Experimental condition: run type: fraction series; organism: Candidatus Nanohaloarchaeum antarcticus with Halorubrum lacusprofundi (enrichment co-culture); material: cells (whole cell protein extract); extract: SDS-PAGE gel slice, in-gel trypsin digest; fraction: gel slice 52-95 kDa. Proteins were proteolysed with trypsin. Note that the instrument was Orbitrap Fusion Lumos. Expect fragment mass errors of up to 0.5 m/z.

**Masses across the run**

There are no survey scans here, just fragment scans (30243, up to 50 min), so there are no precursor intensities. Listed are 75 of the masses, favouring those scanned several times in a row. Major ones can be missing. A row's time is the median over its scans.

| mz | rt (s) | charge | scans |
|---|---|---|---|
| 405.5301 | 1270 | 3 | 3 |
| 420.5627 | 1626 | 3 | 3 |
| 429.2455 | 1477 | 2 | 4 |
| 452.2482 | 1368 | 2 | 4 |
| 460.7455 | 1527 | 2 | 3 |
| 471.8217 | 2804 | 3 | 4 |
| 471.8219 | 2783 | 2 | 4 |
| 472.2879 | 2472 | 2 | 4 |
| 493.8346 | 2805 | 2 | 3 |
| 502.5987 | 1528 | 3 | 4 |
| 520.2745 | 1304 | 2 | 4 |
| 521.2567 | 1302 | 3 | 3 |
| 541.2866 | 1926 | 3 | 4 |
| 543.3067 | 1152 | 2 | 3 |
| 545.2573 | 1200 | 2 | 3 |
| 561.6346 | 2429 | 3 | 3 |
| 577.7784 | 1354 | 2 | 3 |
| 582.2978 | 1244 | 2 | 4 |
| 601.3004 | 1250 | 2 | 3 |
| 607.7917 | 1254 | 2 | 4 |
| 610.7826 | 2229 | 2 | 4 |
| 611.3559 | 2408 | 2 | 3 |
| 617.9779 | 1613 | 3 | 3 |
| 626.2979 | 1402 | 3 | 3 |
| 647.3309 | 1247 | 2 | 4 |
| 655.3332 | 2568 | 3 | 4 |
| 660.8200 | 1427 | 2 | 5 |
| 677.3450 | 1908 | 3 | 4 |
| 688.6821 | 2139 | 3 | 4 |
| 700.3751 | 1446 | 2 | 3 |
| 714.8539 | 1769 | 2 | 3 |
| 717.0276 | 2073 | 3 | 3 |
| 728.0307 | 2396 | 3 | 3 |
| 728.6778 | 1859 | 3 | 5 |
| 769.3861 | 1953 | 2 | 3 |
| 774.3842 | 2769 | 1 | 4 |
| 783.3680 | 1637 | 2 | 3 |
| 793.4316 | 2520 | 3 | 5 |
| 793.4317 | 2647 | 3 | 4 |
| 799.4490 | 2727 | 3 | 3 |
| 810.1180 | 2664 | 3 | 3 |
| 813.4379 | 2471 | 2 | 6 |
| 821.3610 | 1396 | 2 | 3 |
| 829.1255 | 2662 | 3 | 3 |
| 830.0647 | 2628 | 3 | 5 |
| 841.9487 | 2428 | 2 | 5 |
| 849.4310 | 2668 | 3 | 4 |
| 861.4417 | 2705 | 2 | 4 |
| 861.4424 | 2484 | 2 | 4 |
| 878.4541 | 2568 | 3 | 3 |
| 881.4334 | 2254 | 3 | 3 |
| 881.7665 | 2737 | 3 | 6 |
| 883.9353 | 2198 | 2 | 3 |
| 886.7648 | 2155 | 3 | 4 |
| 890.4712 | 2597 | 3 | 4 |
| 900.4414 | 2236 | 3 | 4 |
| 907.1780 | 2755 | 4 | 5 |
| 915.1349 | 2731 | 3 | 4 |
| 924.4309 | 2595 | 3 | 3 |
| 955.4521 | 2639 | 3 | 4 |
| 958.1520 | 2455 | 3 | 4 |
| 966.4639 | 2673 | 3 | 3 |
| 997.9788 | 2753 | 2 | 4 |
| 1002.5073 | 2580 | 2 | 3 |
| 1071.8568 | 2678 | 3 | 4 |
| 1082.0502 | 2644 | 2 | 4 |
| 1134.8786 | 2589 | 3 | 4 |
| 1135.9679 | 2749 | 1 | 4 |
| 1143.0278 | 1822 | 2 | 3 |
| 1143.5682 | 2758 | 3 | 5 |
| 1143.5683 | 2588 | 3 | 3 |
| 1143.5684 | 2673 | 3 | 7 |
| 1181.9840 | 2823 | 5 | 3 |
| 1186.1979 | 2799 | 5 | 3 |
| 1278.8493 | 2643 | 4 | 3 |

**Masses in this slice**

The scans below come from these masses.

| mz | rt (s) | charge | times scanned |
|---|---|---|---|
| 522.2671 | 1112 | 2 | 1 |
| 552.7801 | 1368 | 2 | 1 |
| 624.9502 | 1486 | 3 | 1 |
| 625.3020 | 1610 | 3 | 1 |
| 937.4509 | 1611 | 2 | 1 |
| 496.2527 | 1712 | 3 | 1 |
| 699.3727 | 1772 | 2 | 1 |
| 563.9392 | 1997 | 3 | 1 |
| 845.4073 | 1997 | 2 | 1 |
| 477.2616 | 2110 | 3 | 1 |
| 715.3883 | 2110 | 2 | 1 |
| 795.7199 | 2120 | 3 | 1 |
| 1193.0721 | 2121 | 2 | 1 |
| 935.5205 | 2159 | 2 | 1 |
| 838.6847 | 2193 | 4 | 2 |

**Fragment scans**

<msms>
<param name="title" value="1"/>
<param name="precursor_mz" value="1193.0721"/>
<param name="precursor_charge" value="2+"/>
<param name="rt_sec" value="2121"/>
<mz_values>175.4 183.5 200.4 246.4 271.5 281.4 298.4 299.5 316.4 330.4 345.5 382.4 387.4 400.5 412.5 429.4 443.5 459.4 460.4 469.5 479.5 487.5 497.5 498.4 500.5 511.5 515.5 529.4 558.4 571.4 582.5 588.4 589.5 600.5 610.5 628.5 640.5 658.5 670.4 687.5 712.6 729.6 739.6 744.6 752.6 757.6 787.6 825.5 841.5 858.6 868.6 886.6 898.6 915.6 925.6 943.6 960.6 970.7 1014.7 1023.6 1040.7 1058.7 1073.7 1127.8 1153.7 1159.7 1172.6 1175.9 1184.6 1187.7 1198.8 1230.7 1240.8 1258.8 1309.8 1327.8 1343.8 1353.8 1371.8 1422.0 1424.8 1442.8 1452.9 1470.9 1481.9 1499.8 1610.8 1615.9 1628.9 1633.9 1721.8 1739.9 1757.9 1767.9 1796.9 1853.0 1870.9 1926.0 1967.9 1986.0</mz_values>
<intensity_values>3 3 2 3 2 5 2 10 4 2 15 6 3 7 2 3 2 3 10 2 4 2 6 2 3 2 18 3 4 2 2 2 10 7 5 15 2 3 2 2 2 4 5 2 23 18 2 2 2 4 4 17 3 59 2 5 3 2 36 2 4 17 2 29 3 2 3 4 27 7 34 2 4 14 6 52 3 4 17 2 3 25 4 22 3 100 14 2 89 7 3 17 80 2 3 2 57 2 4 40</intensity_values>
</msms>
Suggested sequence: KAVTDLEEGDEALVYYEDVAR - 99%
What each peak is: 175.4 (y1), 246.4 (y2), 281.4 (b3-H2O), 299.5 (b3), 345.5 (y3), 382.4 (b4-H2O), 400.5 (b4), 443.5 (y4-NH3), 460.4 (y4), 487.5 (a5), 497.5 (b5-H2O), 515.5 (b5), 571.4 (y5-H2O), 589.5 (y5), 600.5 (a6), 610.5 (b6-H2O), 628.5 (b6), 729.6 (a7), 739.6 (b7-H2O), 752.6 (y6), 757.6 (b7), 858.6 (a8), 868.6 (b8-H2O), 886.6 (b8), 898.6 (y7-NH3), 915.6 (y7), 925.6 (b9-H2O), 943.6 (b9), 1014.7 (y8), 1040.7 (b10-H2O), 1058.7 (b10), 1127.8 (y9), 1159.7 (a11), 1184.6 (precursor-H2O^2+), 1187.7 (b11), 1198.8 (y10), 1230.7 (a12), 1240.8 (b12-H2O), 1258.8 (b12), 1309.8 (y11-H2O), 1327.8 (y11), 1343.8 (a13), 1353.8 (b13-H2O), 1371.8 (b13), 1424.8 (y12-H2O), 1442.8 (y12), 1452.9 (b14-H2O), 1470.9 (b14), 1481.9 (y13-H2O), 1499.8 (y13), 1610.8 (y14-H2O), 1615.9 (b15-H2O), 1628.9 (y14), 1633.9 (b15), 1739.9 (y15-H2O), 1757.9 (y15), 1796.9 (b16), 1853.0 (y16-H2O), 1870.9 (y16), 1926.0 (b17), 1986.0 (y17)

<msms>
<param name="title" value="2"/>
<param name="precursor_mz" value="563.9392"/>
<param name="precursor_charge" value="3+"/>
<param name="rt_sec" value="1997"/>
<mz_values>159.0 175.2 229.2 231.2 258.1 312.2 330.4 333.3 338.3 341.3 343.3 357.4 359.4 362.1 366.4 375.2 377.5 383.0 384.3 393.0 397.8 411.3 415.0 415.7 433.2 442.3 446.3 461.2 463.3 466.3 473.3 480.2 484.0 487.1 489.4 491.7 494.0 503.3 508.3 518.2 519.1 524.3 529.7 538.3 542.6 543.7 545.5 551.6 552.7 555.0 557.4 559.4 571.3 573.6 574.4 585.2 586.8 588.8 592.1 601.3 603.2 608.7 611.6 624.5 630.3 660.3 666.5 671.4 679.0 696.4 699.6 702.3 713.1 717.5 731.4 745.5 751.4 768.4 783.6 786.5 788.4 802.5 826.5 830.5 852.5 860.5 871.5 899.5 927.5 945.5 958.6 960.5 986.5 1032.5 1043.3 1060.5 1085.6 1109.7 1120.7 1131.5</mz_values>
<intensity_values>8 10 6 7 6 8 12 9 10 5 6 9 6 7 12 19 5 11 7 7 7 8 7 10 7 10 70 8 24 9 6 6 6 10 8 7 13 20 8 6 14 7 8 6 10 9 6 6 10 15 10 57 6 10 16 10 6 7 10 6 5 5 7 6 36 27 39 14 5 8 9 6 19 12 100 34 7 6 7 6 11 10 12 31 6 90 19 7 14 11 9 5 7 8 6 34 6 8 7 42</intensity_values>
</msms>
Suggested sequence: ADRDSDAVDDALASLR - 99%
What each peak is: 159.0 (a2), 175.2 (y1), 343.3 (b3), 357.4 (y3-H2O or b7-H2O^2+), 366.4 (b7^2+), 375.2 (y3), 415.7 (b8^2+), 446.3 (y4), 473.3 (b9^2+), 557.4 (b11-H2O^2+), 559.4 (y5), 573.6 (y11^2+), 630.3 (y6), 660.3 (b6), 731.4 (b7), 745.5 (y7), 830.5 (b8), 860.5 (y8), 945.5 (b9), 1060.5 (b10), 1131.5 (b11)

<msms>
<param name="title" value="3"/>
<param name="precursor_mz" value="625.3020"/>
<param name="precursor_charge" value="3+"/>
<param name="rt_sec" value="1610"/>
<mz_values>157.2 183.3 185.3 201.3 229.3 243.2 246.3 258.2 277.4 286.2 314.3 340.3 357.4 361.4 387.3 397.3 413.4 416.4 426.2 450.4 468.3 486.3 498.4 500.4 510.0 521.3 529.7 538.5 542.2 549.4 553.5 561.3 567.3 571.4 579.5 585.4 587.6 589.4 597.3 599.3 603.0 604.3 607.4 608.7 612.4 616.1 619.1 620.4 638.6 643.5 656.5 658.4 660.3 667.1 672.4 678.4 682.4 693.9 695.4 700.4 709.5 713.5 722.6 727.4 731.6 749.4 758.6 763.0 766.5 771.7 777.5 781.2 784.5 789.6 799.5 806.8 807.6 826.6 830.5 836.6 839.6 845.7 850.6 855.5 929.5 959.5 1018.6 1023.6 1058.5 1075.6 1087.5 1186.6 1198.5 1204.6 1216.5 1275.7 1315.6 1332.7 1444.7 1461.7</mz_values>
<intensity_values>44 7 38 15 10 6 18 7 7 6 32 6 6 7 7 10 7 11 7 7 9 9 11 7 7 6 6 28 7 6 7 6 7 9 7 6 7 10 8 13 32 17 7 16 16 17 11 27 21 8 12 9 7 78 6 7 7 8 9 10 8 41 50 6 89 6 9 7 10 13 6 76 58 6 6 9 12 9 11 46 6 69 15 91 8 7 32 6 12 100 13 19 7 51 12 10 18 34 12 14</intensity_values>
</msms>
Suggested sequence: ALEVEGAEGYAATNHDVK - 99%
What each peak is: 157.2 (a2), 185.3 (b2), 229.3 (y2-NH3), 246.3 (y2), 286.2 (a3), 314.3 (b3), 357.4 (y6^2+), 361.4 (y3), 413.4 (b4), 498.4 (y4), 510.0 (y9^2+), 538.5 (y10^2+), 571.4 (a6), 599.3 (b6), 603.0 (y11^2+), 612.4 (y5), 638.6 (y12^2+), 667.1 (y13^2+), 695.4 (y6-H2O), 713.5 (y6), 731.6 (y14^2+), 766.5 (y7-H2O), 781.2 (y15^2+), 784.5 (y7), 799.5 (b8), 836.6 (y16-H2O^2+), 845.7 (y16^2+), 855.5 (y8), 1018.6 (y9), 1075.6 (y10), 1186.6 (y11-H2O), 1204.6 (y11), 1275.7 (y12), 1315.6 (y13-NH3), 1332.7 (y13), 1444.7 (y14-NH3), 1461.7 (y14)

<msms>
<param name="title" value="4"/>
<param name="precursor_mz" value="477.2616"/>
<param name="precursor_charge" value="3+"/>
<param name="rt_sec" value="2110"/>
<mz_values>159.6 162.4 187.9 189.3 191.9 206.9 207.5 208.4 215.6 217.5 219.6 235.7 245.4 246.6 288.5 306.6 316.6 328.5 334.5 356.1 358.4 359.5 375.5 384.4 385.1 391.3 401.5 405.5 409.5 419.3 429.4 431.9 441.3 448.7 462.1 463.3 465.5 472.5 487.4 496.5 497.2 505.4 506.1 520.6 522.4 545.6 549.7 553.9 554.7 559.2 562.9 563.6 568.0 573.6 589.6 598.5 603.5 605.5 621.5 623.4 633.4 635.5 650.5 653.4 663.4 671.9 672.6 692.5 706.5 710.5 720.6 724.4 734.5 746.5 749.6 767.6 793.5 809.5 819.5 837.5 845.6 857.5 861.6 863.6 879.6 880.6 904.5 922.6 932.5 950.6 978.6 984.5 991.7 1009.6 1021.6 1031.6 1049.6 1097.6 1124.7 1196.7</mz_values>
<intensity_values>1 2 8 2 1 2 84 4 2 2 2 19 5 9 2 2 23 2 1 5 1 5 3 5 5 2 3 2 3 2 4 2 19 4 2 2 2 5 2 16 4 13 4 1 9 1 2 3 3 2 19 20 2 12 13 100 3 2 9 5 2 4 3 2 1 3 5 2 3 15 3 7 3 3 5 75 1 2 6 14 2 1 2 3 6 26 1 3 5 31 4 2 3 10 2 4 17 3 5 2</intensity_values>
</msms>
Suggested sequence: SFADEIGHTLLVK - 99%
What each peak is: 384.4 (y7^2+), 429.4 (b8^2+), 472.5 (y4), 496.5 (y9-H2O^2+), 505.4 (y9^2+), 562.9 (y10^2+), 573.6 (y5), 589.6 (y11-H2O^2+), 598.5 (y11^2+), 663.4 (b6), 671.9 (y12^2+), 710.5 (y6), 749.6 (y7-H2O), 767.6 (y7), 880.6 (y8), 991.7 (y9-H2O), 1009.6 (y9), 1124.7 (y10)

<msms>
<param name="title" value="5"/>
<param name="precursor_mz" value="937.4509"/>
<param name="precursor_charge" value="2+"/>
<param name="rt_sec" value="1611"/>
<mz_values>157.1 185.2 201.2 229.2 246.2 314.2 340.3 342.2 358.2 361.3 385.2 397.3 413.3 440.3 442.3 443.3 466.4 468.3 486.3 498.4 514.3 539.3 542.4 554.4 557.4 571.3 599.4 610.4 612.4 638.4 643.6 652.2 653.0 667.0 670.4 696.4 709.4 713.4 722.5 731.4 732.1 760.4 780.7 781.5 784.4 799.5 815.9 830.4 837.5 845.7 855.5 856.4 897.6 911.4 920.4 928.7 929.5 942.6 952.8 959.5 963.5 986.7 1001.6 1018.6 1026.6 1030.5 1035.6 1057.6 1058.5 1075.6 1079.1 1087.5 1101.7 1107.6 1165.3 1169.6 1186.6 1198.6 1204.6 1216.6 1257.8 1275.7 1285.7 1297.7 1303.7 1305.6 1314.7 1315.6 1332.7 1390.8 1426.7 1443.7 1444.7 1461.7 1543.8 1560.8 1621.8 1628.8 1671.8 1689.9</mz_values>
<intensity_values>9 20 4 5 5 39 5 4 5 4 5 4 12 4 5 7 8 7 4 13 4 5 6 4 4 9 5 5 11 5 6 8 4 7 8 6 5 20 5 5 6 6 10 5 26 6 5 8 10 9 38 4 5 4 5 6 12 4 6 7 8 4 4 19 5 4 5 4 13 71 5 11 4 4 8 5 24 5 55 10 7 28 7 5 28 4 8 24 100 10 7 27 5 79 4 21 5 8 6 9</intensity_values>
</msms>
Same neutral mass as scan 3, at another charge and at about the same time. The peaks in common include that scan's y11, y12, y12^2+, y13, y13^2+, y14, y14^2+ and y16^2+.
Suggested sequence: ALEVEGAEGYAATNHDVK - 99%
What each peak is: 157.1 (a2), 185.2 (b2), 229.2 (y2-NH3), 246.2 (y2), 314.2 (b3), 361.3 (y3), 385.2 (a4), 413.3 (b4), 498.4 (y4), 514.3 (a5), 542.4 (b5), 571.3 (a6), 599.4 (b6), 612.4 (y5), 638.4 (y12^2+), 667.0 (y13^2+), 670.4 (b7), 696.4 (y6-NH3), 713.4 (y6), 731.4 (y14^2+), 784.4 (y7), 799.5 (b8), 837.5 (y8-H2O), 845.7 (y16^2+), 855.5 (y8), 1018.6 (y9), 1057.6 (y10-H2O), 1058.5 (y10-NH3), 1075.6 (y10), 1186.6 (y11-H2O), 1204.6 (y11), 1275.7 (y12), 1314.7 (y13-H2O), 1315.6 (y13-NH3), 1332.7 (y13), 1443.7 (y14-H2O), 1461.7 (y14), 1543.8 (y15-NH3), 1560.8 (y15), 1628.8 (b16), 1671.8 (y16-H2O), 1689.9 (y16)

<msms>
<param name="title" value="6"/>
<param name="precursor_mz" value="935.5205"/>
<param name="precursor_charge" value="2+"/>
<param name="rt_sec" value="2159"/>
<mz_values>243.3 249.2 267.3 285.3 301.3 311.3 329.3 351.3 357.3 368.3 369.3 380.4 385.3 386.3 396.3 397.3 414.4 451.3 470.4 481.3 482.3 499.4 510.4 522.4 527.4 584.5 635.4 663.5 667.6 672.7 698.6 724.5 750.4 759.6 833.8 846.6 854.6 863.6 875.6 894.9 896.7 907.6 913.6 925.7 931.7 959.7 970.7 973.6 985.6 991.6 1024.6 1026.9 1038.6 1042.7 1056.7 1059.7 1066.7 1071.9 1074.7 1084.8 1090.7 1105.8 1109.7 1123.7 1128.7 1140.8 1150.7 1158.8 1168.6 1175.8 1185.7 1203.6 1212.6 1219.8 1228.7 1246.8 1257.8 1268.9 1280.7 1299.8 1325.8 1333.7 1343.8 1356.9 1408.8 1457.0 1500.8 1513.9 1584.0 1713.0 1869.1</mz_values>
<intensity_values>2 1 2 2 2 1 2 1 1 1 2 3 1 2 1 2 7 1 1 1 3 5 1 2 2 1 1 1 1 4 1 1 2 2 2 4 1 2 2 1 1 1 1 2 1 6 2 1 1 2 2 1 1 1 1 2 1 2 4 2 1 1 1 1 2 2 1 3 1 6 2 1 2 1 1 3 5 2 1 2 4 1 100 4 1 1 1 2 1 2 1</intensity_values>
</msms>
Suggested sequence: IENGIPATDISTSVIAIR - 99%
What each peak is: 397.3 (b4-NH3), 414.4 (b4), 499.4 (a5), 672.7 (y13^2+), 846.6 (y8), 959.7 (y9), 1074.7 (y10), 1158.8 (y11-NH3), 1175.8 (y11), 1246.8 (y12), 1325.8 (y13-H2O), 1343.8 (y13)

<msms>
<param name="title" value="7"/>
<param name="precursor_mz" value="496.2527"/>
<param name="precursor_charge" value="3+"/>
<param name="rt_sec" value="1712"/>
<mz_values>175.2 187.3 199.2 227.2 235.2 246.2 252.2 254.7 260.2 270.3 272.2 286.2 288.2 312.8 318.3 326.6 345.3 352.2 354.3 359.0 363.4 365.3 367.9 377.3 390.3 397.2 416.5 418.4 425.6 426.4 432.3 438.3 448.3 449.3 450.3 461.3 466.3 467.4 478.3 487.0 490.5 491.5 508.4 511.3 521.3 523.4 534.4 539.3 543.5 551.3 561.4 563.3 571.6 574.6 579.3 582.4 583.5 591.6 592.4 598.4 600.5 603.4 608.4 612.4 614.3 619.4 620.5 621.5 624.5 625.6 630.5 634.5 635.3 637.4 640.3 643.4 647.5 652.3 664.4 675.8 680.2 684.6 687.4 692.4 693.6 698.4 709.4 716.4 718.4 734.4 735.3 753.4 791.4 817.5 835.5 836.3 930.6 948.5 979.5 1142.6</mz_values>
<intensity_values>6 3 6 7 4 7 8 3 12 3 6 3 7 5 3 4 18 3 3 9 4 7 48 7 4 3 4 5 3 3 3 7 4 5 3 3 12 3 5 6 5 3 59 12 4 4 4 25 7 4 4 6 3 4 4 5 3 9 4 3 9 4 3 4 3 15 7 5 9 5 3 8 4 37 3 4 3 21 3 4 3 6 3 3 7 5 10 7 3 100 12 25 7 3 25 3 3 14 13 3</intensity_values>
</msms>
Suggested sequence: TWNHITPEYVAR - 99%
What each peak is: 175.2 (y1), 246.2 (y2), 260.2 (a2), 288.2 (b2), 345.3 (y3), 367.9 (y6^2+), 508.4 (y4), 511.3 (a4), 539.3 (b4), 591.6 (y10-H2O^2+), 600.5 (y10^2+), 619.4 (y5-H2O), 620.5 (y5-H2O isotope), 637.4 (y5), 652.3 (b5), 734.4 (y6), 735.3 (y6 isotope), 753.4 (b6), 835.5 (y7), 836.3 (y7 isotope), 948.5 (y8), 979.5 (b8), 1142.6 (b9)

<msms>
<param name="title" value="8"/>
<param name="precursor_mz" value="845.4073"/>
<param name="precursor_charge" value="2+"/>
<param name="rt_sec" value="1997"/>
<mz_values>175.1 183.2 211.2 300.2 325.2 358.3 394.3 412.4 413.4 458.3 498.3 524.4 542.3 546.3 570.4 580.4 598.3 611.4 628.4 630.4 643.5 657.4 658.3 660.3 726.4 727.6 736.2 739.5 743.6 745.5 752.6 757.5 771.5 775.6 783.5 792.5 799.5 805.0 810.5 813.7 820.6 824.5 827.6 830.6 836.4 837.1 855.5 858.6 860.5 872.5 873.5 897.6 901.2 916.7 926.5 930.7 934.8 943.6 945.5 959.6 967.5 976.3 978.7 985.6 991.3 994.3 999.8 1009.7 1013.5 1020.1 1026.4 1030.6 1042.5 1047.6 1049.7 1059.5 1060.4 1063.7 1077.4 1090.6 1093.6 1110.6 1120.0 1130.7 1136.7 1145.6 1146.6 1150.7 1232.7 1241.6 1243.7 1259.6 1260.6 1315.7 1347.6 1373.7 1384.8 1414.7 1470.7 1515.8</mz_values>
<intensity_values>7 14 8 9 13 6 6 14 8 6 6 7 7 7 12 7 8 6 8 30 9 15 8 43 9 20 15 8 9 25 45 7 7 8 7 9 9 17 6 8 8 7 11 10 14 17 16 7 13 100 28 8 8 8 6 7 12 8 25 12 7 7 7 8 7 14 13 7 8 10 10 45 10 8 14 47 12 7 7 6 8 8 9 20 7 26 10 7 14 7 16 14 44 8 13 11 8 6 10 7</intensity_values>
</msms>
The same neutral mass as scan 2, at another charge and at about the same time. Recurring here: that scan's b6, b8, b9, y1, y6, y7 and y8.
Suggested sequence: ADRDSDAVDDALASLR - 99%
What each peak is: 175.1 (y1), 325.2 (b3-H2O), 358.3 (y3-NH3), 458.3 (b4), 542.3 (y5-NH3), 630.4 (y6), 660.3 (b6), 743.6 (y14-H2O^2+), 745.5 (y7), 752.6 (y14^2+), 830.6 (b8), 836.4 (precursor-H2O^2+), 860.5 (y8), 945.5 (b9), 959.6 (y9), 1013.5 (y10-NH3), 1030.6 (y10), 1042.5 (b10-H2O), 1145.6 (y11), 1146.6 (y11 isotope), 1232.7 (y12), 1315.7 (b13), 1347.6 (y13), 1515.8 (b15)

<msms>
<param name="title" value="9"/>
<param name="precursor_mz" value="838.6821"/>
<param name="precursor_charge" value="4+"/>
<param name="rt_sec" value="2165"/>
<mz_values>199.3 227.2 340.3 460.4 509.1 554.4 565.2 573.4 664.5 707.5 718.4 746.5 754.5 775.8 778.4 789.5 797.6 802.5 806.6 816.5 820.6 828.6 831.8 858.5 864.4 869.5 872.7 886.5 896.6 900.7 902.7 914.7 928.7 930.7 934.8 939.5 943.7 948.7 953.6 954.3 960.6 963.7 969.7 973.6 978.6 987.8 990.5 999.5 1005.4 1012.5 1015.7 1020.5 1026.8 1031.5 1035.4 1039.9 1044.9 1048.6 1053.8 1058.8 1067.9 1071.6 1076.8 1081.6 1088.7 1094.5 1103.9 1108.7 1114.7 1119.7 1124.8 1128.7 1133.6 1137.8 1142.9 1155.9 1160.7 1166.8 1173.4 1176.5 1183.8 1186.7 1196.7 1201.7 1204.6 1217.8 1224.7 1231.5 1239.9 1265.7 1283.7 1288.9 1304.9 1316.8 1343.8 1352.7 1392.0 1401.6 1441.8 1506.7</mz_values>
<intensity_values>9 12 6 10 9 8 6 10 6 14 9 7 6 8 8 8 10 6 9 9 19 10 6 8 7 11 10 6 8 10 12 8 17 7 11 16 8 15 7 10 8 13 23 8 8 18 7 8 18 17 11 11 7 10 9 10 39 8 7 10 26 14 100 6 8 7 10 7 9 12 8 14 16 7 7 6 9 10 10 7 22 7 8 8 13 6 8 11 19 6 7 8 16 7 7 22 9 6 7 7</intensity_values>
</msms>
Suggested sequence: LGLSFQPEIVDPENRDVSAYGDQLYQLRK picked at isotope +1 - 90%
What each peak is: 707.5 (y5), 718.4 (y18^3+), 820.6 (y6), 828.6 (y14^2+), 872.7 (b8), 902.7 (y23^3+), 930.7 (y7-H2O), 948.7 (y7), 963.7 (y16^2+), 1076.8 (y18^2+), 1183.8 (y20^2+), 1265.7 (y10-H2O), 1283.7 (y10), 1304.9 (y22^2+), 1441.8 (y12)

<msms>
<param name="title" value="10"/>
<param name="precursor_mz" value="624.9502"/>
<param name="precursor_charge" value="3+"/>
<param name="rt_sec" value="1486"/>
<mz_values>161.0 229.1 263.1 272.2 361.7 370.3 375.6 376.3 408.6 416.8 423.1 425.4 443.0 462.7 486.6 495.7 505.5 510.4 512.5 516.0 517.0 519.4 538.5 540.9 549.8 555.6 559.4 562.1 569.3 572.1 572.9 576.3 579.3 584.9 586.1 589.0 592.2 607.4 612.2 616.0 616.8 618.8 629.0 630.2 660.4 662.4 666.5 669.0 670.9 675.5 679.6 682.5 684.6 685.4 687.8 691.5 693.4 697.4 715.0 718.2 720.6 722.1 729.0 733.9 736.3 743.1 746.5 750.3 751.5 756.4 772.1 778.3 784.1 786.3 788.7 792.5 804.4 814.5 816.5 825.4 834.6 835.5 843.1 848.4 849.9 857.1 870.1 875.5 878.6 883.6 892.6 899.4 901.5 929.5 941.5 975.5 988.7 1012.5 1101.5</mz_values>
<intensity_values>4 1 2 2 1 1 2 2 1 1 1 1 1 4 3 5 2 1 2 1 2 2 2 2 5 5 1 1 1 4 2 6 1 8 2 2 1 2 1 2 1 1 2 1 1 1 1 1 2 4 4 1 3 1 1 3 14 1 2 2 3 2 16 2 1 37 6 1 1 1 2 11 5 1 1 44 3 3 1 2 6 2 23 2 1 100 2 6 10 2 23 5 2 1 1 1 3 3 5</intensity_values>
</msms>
Suggested sequence: unassigned

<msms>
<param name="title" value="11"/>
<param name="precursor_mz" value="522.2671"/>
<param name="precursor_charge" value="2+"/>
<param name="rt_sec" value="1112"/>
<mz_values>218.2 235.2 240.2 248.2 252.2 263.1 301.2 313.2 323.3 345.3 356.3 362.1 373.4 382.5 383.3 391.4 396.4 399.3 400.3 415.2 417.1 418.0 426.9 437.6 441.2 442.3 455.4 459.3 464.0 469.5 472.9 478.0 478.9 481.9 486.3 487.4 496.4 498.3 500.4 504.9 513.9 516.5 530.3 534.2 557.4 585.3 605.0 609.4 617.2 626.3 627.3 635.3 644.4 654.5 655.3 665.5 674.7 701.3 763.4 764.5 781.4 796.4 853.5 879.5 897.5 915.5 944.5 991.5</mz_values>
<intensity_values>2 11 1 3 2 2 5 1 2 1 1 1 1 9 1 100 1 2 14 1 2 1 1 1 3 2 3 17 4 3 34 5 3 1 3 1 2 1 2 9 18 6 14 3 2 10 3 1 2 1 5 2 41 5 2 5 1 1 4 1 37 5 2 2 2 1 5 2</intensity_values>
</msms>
Suggested sequence: VYHNAPNTK - 99%
What each peak is: 235.2 (a2), 248.2 (y2), 263.1 (b2), 382.5 (y7-H2O^2+), 391.4 (y7^2+), 400.3 (b3), 441.2 (y4-H2O), 459.3 (y4), 472.9 (y8^2+), 486.3 (a4), 496.4 (b4-H2O), 530.3 (y5), 585.3 (b5), 627.3 (y6-NH3), 644.4 (y6), 763.4 (y7-H2O), 764.5 (y7-H2O isotope), 781.4 (y7), 796.4 (b7), 897.5 (b8), 944.5 (y8)

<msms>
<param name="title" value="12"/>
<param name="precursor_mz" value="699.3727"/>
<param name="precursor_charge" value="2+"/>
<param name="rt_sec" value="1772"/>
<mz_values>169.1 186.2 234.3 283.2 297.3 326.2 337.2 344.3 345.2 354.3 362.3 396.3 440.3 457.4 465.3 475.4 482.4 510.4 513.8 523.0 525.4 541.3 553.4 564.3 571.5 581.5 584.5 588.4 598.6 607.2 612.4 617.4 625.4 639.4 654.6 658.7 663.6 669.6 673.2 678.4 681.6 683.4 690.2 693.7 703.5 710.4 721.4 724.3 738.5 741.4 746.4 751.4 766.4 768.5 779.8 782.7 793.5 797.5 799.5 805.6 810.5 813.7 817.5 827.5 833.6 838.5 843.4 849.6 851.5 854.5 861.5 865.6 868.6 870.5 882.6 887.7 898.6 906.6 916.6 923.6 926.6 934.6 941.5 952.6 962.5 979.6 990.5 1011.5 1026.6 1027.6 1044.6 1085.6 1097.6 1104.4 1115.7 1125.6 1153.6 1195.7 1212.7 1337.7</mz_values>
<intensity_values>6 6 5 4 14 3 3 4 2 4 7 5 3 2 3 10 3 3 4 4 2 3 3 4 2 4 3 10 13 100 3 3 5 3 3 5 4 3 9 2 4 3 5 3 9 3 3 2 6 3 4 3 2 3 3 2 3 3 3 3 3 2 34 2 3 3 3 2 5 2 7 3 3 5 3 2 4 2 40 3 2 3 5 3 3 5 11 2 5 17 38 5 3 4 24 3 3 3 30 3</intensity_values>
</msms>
Suggested sequence: ANPAQVNDILQSK - 99%
What each peak is: 169.1 (b2-NH3), 186.2 (b2), 234.3 (y2), 283.2 (b3), 326.2 (a4), 337.2 (b4-NH3), 344.3 (y3-H2O), 354.3 (b4), 362.3 (y3), 457.4 (y4-H2O), 465.3 (b5-NH3), 475.4 (y4), 482.4 (b5), 553.4 (a6), 564.3 (b6-NH3), 581.5 (b6), 588.4 (y5), 607.2 (y11^2+), 678.4 (b7-NH3), 703.5 (y6), 793.5 (b8-NH3), 799.5 (y7-H2O), 810.5 (b8), 817.5 (y7), 898.6 (y8-H2O), 906.6 (b9-NH3), 916.6 (y8), 923.6 (b9), 1026.6 (y9-H2O), 1027.6 (y9-NH3), 1044.6 (y9), 1115.7 (y10), 1195.7 (y11-NH3), 1212.7 (y11)

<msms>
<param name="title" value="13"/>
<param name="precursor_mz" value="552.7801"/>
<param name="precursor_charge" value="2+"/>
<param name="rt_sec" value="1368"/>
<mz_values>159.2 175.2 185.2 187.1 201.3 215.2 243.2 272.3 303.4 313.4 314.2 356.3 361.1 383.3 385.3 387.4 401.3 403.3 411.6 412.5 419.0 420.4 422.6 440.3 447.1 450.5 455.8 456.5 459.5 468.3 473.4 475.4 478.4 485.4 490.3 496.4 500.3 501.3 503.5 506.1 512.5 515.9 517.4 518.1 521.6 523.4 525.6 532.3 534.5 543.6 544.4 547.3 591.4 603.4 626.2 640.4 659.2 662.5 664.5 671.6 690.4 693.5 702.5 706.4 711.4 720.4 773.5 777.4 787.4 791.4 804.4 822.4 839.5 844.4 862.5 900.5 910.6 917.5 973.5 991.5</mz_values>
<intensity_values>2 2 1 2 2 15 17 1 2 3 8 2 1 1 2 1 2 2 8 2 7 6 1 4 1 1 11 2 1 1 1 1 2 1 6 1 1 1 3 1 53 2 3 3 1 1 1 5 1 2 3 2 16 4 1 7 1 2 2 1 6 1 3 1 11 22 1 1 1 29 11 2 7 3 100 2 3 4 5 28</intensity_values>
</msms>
Suggested sequence: IEAAETSVER - 99%
What each peak is: 215.2 (a2), 243.2 (b2), 314.2 (b3), 490.3 (y4), 591.4 (y5), 720.4 (y6), 791.4 (y7), 844.4 (y8-H2O), 862.5 (y8), 973.5 (y9-H2O), 991.5 (y9)

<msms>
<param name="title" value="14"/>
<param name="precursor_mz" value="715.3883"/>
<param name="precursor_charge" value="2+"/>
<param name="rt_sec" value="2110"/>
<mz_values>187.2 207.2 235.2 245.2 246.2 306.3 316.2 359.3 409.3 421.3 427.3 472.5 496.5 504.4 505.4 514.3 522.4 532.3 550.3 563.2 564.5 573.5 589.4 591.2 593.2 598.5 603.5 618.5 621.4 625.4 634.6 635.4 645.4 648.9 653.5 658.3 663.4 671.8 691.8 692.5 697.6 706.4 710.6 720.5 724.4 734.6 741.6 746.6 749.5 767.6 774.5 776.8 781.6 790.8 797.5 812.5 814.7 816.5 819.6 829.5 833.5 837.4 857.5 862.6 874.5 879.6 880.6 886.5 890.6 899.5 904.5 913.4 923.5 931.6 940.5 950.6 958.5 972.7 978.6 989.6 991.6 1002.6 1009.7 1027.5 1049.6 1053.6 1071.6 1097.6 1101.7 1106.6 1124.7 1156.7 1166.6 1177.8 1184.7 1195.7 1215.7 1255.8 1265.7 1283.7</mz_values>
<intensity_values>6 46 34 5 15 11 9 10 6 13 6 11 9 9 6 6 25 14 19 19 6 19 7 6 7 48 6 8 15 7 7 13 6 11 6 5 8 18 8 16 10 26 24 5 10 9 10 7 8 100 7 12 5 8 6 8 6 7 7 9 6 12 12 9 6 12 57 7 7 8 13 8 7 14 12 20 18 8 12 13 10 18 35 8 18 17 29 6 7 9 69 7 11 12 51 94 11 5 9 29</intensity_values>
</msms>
The same neutral mass as scan 4, at another charge and at about the same time. Recurring here: that scan's y4, y5, y6, y7, y8, y9, y10 and y11^2+.
Suggested sequence: SFADEIGHTLLVK - 99%
What each peak is: 207.2 (a2), 235.2 (b2), 246.2 (y2), 306.3 (b3), 359.3 (y3), 421.3 (b4), 472.5 (y4), 522.4 (a5), 532.3 (b5-H2O), 550.3 (b5), 573.5 (y5), 598.5 (y11^2+), 635.4 (a6), 645.4 (b6-H2O), 663.4 (b6), 692.5 (y6-H2O), 706.4 (precursor-H2O^2+), 710.6 (y6), 720.5 (b7), 749.5 (y7-H2O), 767.6 (y7), 857.5 (b8), 862.6 (y8-H2O), 880.6 (y8), 940.5 (b9-H2O), 958.5 (b9), 991.6 (y9-H2O), 1009.7 (y9), 1053.6 (b10-H2O), 1071.6 (b10), 1106.6 (y10-H2O), 1124.7 (y10), 1156.7 (a11), 1166.6 (b11-H2O), 1177.8 (y11-H2O), 1184.7 (b11), 1195.7 (y11), 1255.8 (a12), 1265.7 (b12-H2O), 1283.7 (b12)

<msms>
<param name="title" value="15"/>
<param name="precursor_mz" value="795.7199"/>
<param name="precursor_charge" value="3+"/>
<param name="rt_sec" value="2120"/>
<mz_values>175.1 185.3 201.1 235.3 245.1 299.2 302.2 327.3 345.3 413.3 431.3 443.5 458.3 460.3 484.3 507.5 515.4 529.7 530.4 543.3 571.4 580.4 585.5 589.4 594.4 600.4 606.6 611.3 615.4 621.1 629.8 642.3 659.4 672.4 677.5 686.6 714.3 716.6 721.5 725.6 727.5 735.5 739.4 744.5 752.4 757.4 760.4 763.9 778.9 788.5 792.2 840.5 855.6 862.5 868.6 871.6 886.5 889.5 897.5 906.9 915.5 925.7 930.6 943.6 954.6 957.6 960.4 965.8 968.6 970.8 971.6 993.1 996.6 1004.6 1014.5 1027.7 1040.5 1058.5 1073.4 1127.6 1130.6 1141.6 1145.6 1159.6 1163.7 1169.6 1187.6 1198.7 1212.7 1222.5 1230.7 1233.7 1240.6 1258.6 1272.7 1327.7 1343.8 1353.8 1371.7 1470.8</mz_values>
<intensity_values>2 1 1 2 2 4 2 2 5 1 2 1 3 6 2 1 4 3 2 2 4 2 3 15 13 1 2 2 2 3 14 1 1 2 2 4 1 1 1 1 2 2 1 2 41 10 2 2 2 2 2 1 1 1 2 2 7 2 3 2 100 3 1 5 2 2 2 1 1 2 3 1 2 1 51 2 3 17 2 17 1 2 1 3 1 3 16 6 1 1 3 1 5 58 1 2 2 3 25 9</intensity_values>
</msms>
Same neutral mass as scan 1, at another charge and at about the same time. Recurring here: scan 1's y3, y4, y5, y6, y7, y8, y9 and y10.
Suggested sequence: KAVTDLEEGDEALVYYEDVAR - 99%
What each peak is: 299.2 (b3), 345.3 (y3), 458.3 (y7^2+), 460.3 (y4), 515.4 (b5), 529.7 (b10^2+), 571.4 (y5-H2O), 585.5 (b11-H2O^2+), 589.4 (y5), 594.4 (b11^2+), 621.1 (b12-H2O^2+), 629.8 (b12^2+), 686.6 (b13^2+), 752.4 (y6), 757.4 (b7), 886.5 (b8), 897.5 (y7-H2O), 915.5 (y7), 925.7 (b9-H2O), 943.6 (b9), 1014.5 (y8), 1040.5 (b10-H2O), 1058.5 (b10), 1127.6 (y9), 1169.6 (b11-H2O), 1187.6 (b11), 1198.7 (y10), 1240.6 (b12-H2O), 1258.6 (b12), 1353.8 (b13-H2O), 1371.7 (b13), 1470.8 (b14)

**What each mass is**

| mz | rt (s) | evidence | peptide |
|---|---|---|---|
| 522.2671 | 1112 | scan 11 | VYHNAPNTK |
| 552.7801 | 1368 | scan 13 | IEAAETSVER |
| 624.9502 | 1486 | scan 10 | unassigned |
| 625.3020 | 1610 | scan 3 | ALEVEGAEGYAATNHDVK |
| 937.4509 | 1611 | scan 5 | ALEVEGAEGYAATNHDVK |
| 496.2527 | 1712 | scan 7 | TWNHITPEYVAR |
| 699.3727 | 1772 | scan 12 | ANPAQVNDILQSK |
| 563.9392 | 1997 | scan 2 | ADRDSDAVDDALASLR |
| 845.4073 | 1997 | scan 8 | ADRDSDAVDDALASLR |
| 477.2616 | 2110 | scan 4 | SFADEIGHTLLVK |
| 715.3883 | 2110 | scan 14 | SFADEIGHTLLVK |
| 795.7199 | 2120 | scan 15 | KAVTDLEEGDEALVYYEDVAR |
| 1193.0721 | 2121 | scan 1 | KAVTDLEEGDEALVYYEDVAR |
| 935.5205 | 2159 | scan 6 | IENGIPATDISTSVIAIR |
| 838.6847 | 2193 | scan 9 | LGLSFQPEIVDPENRDVSAYGDQLYQLRK picked at isotope +1 |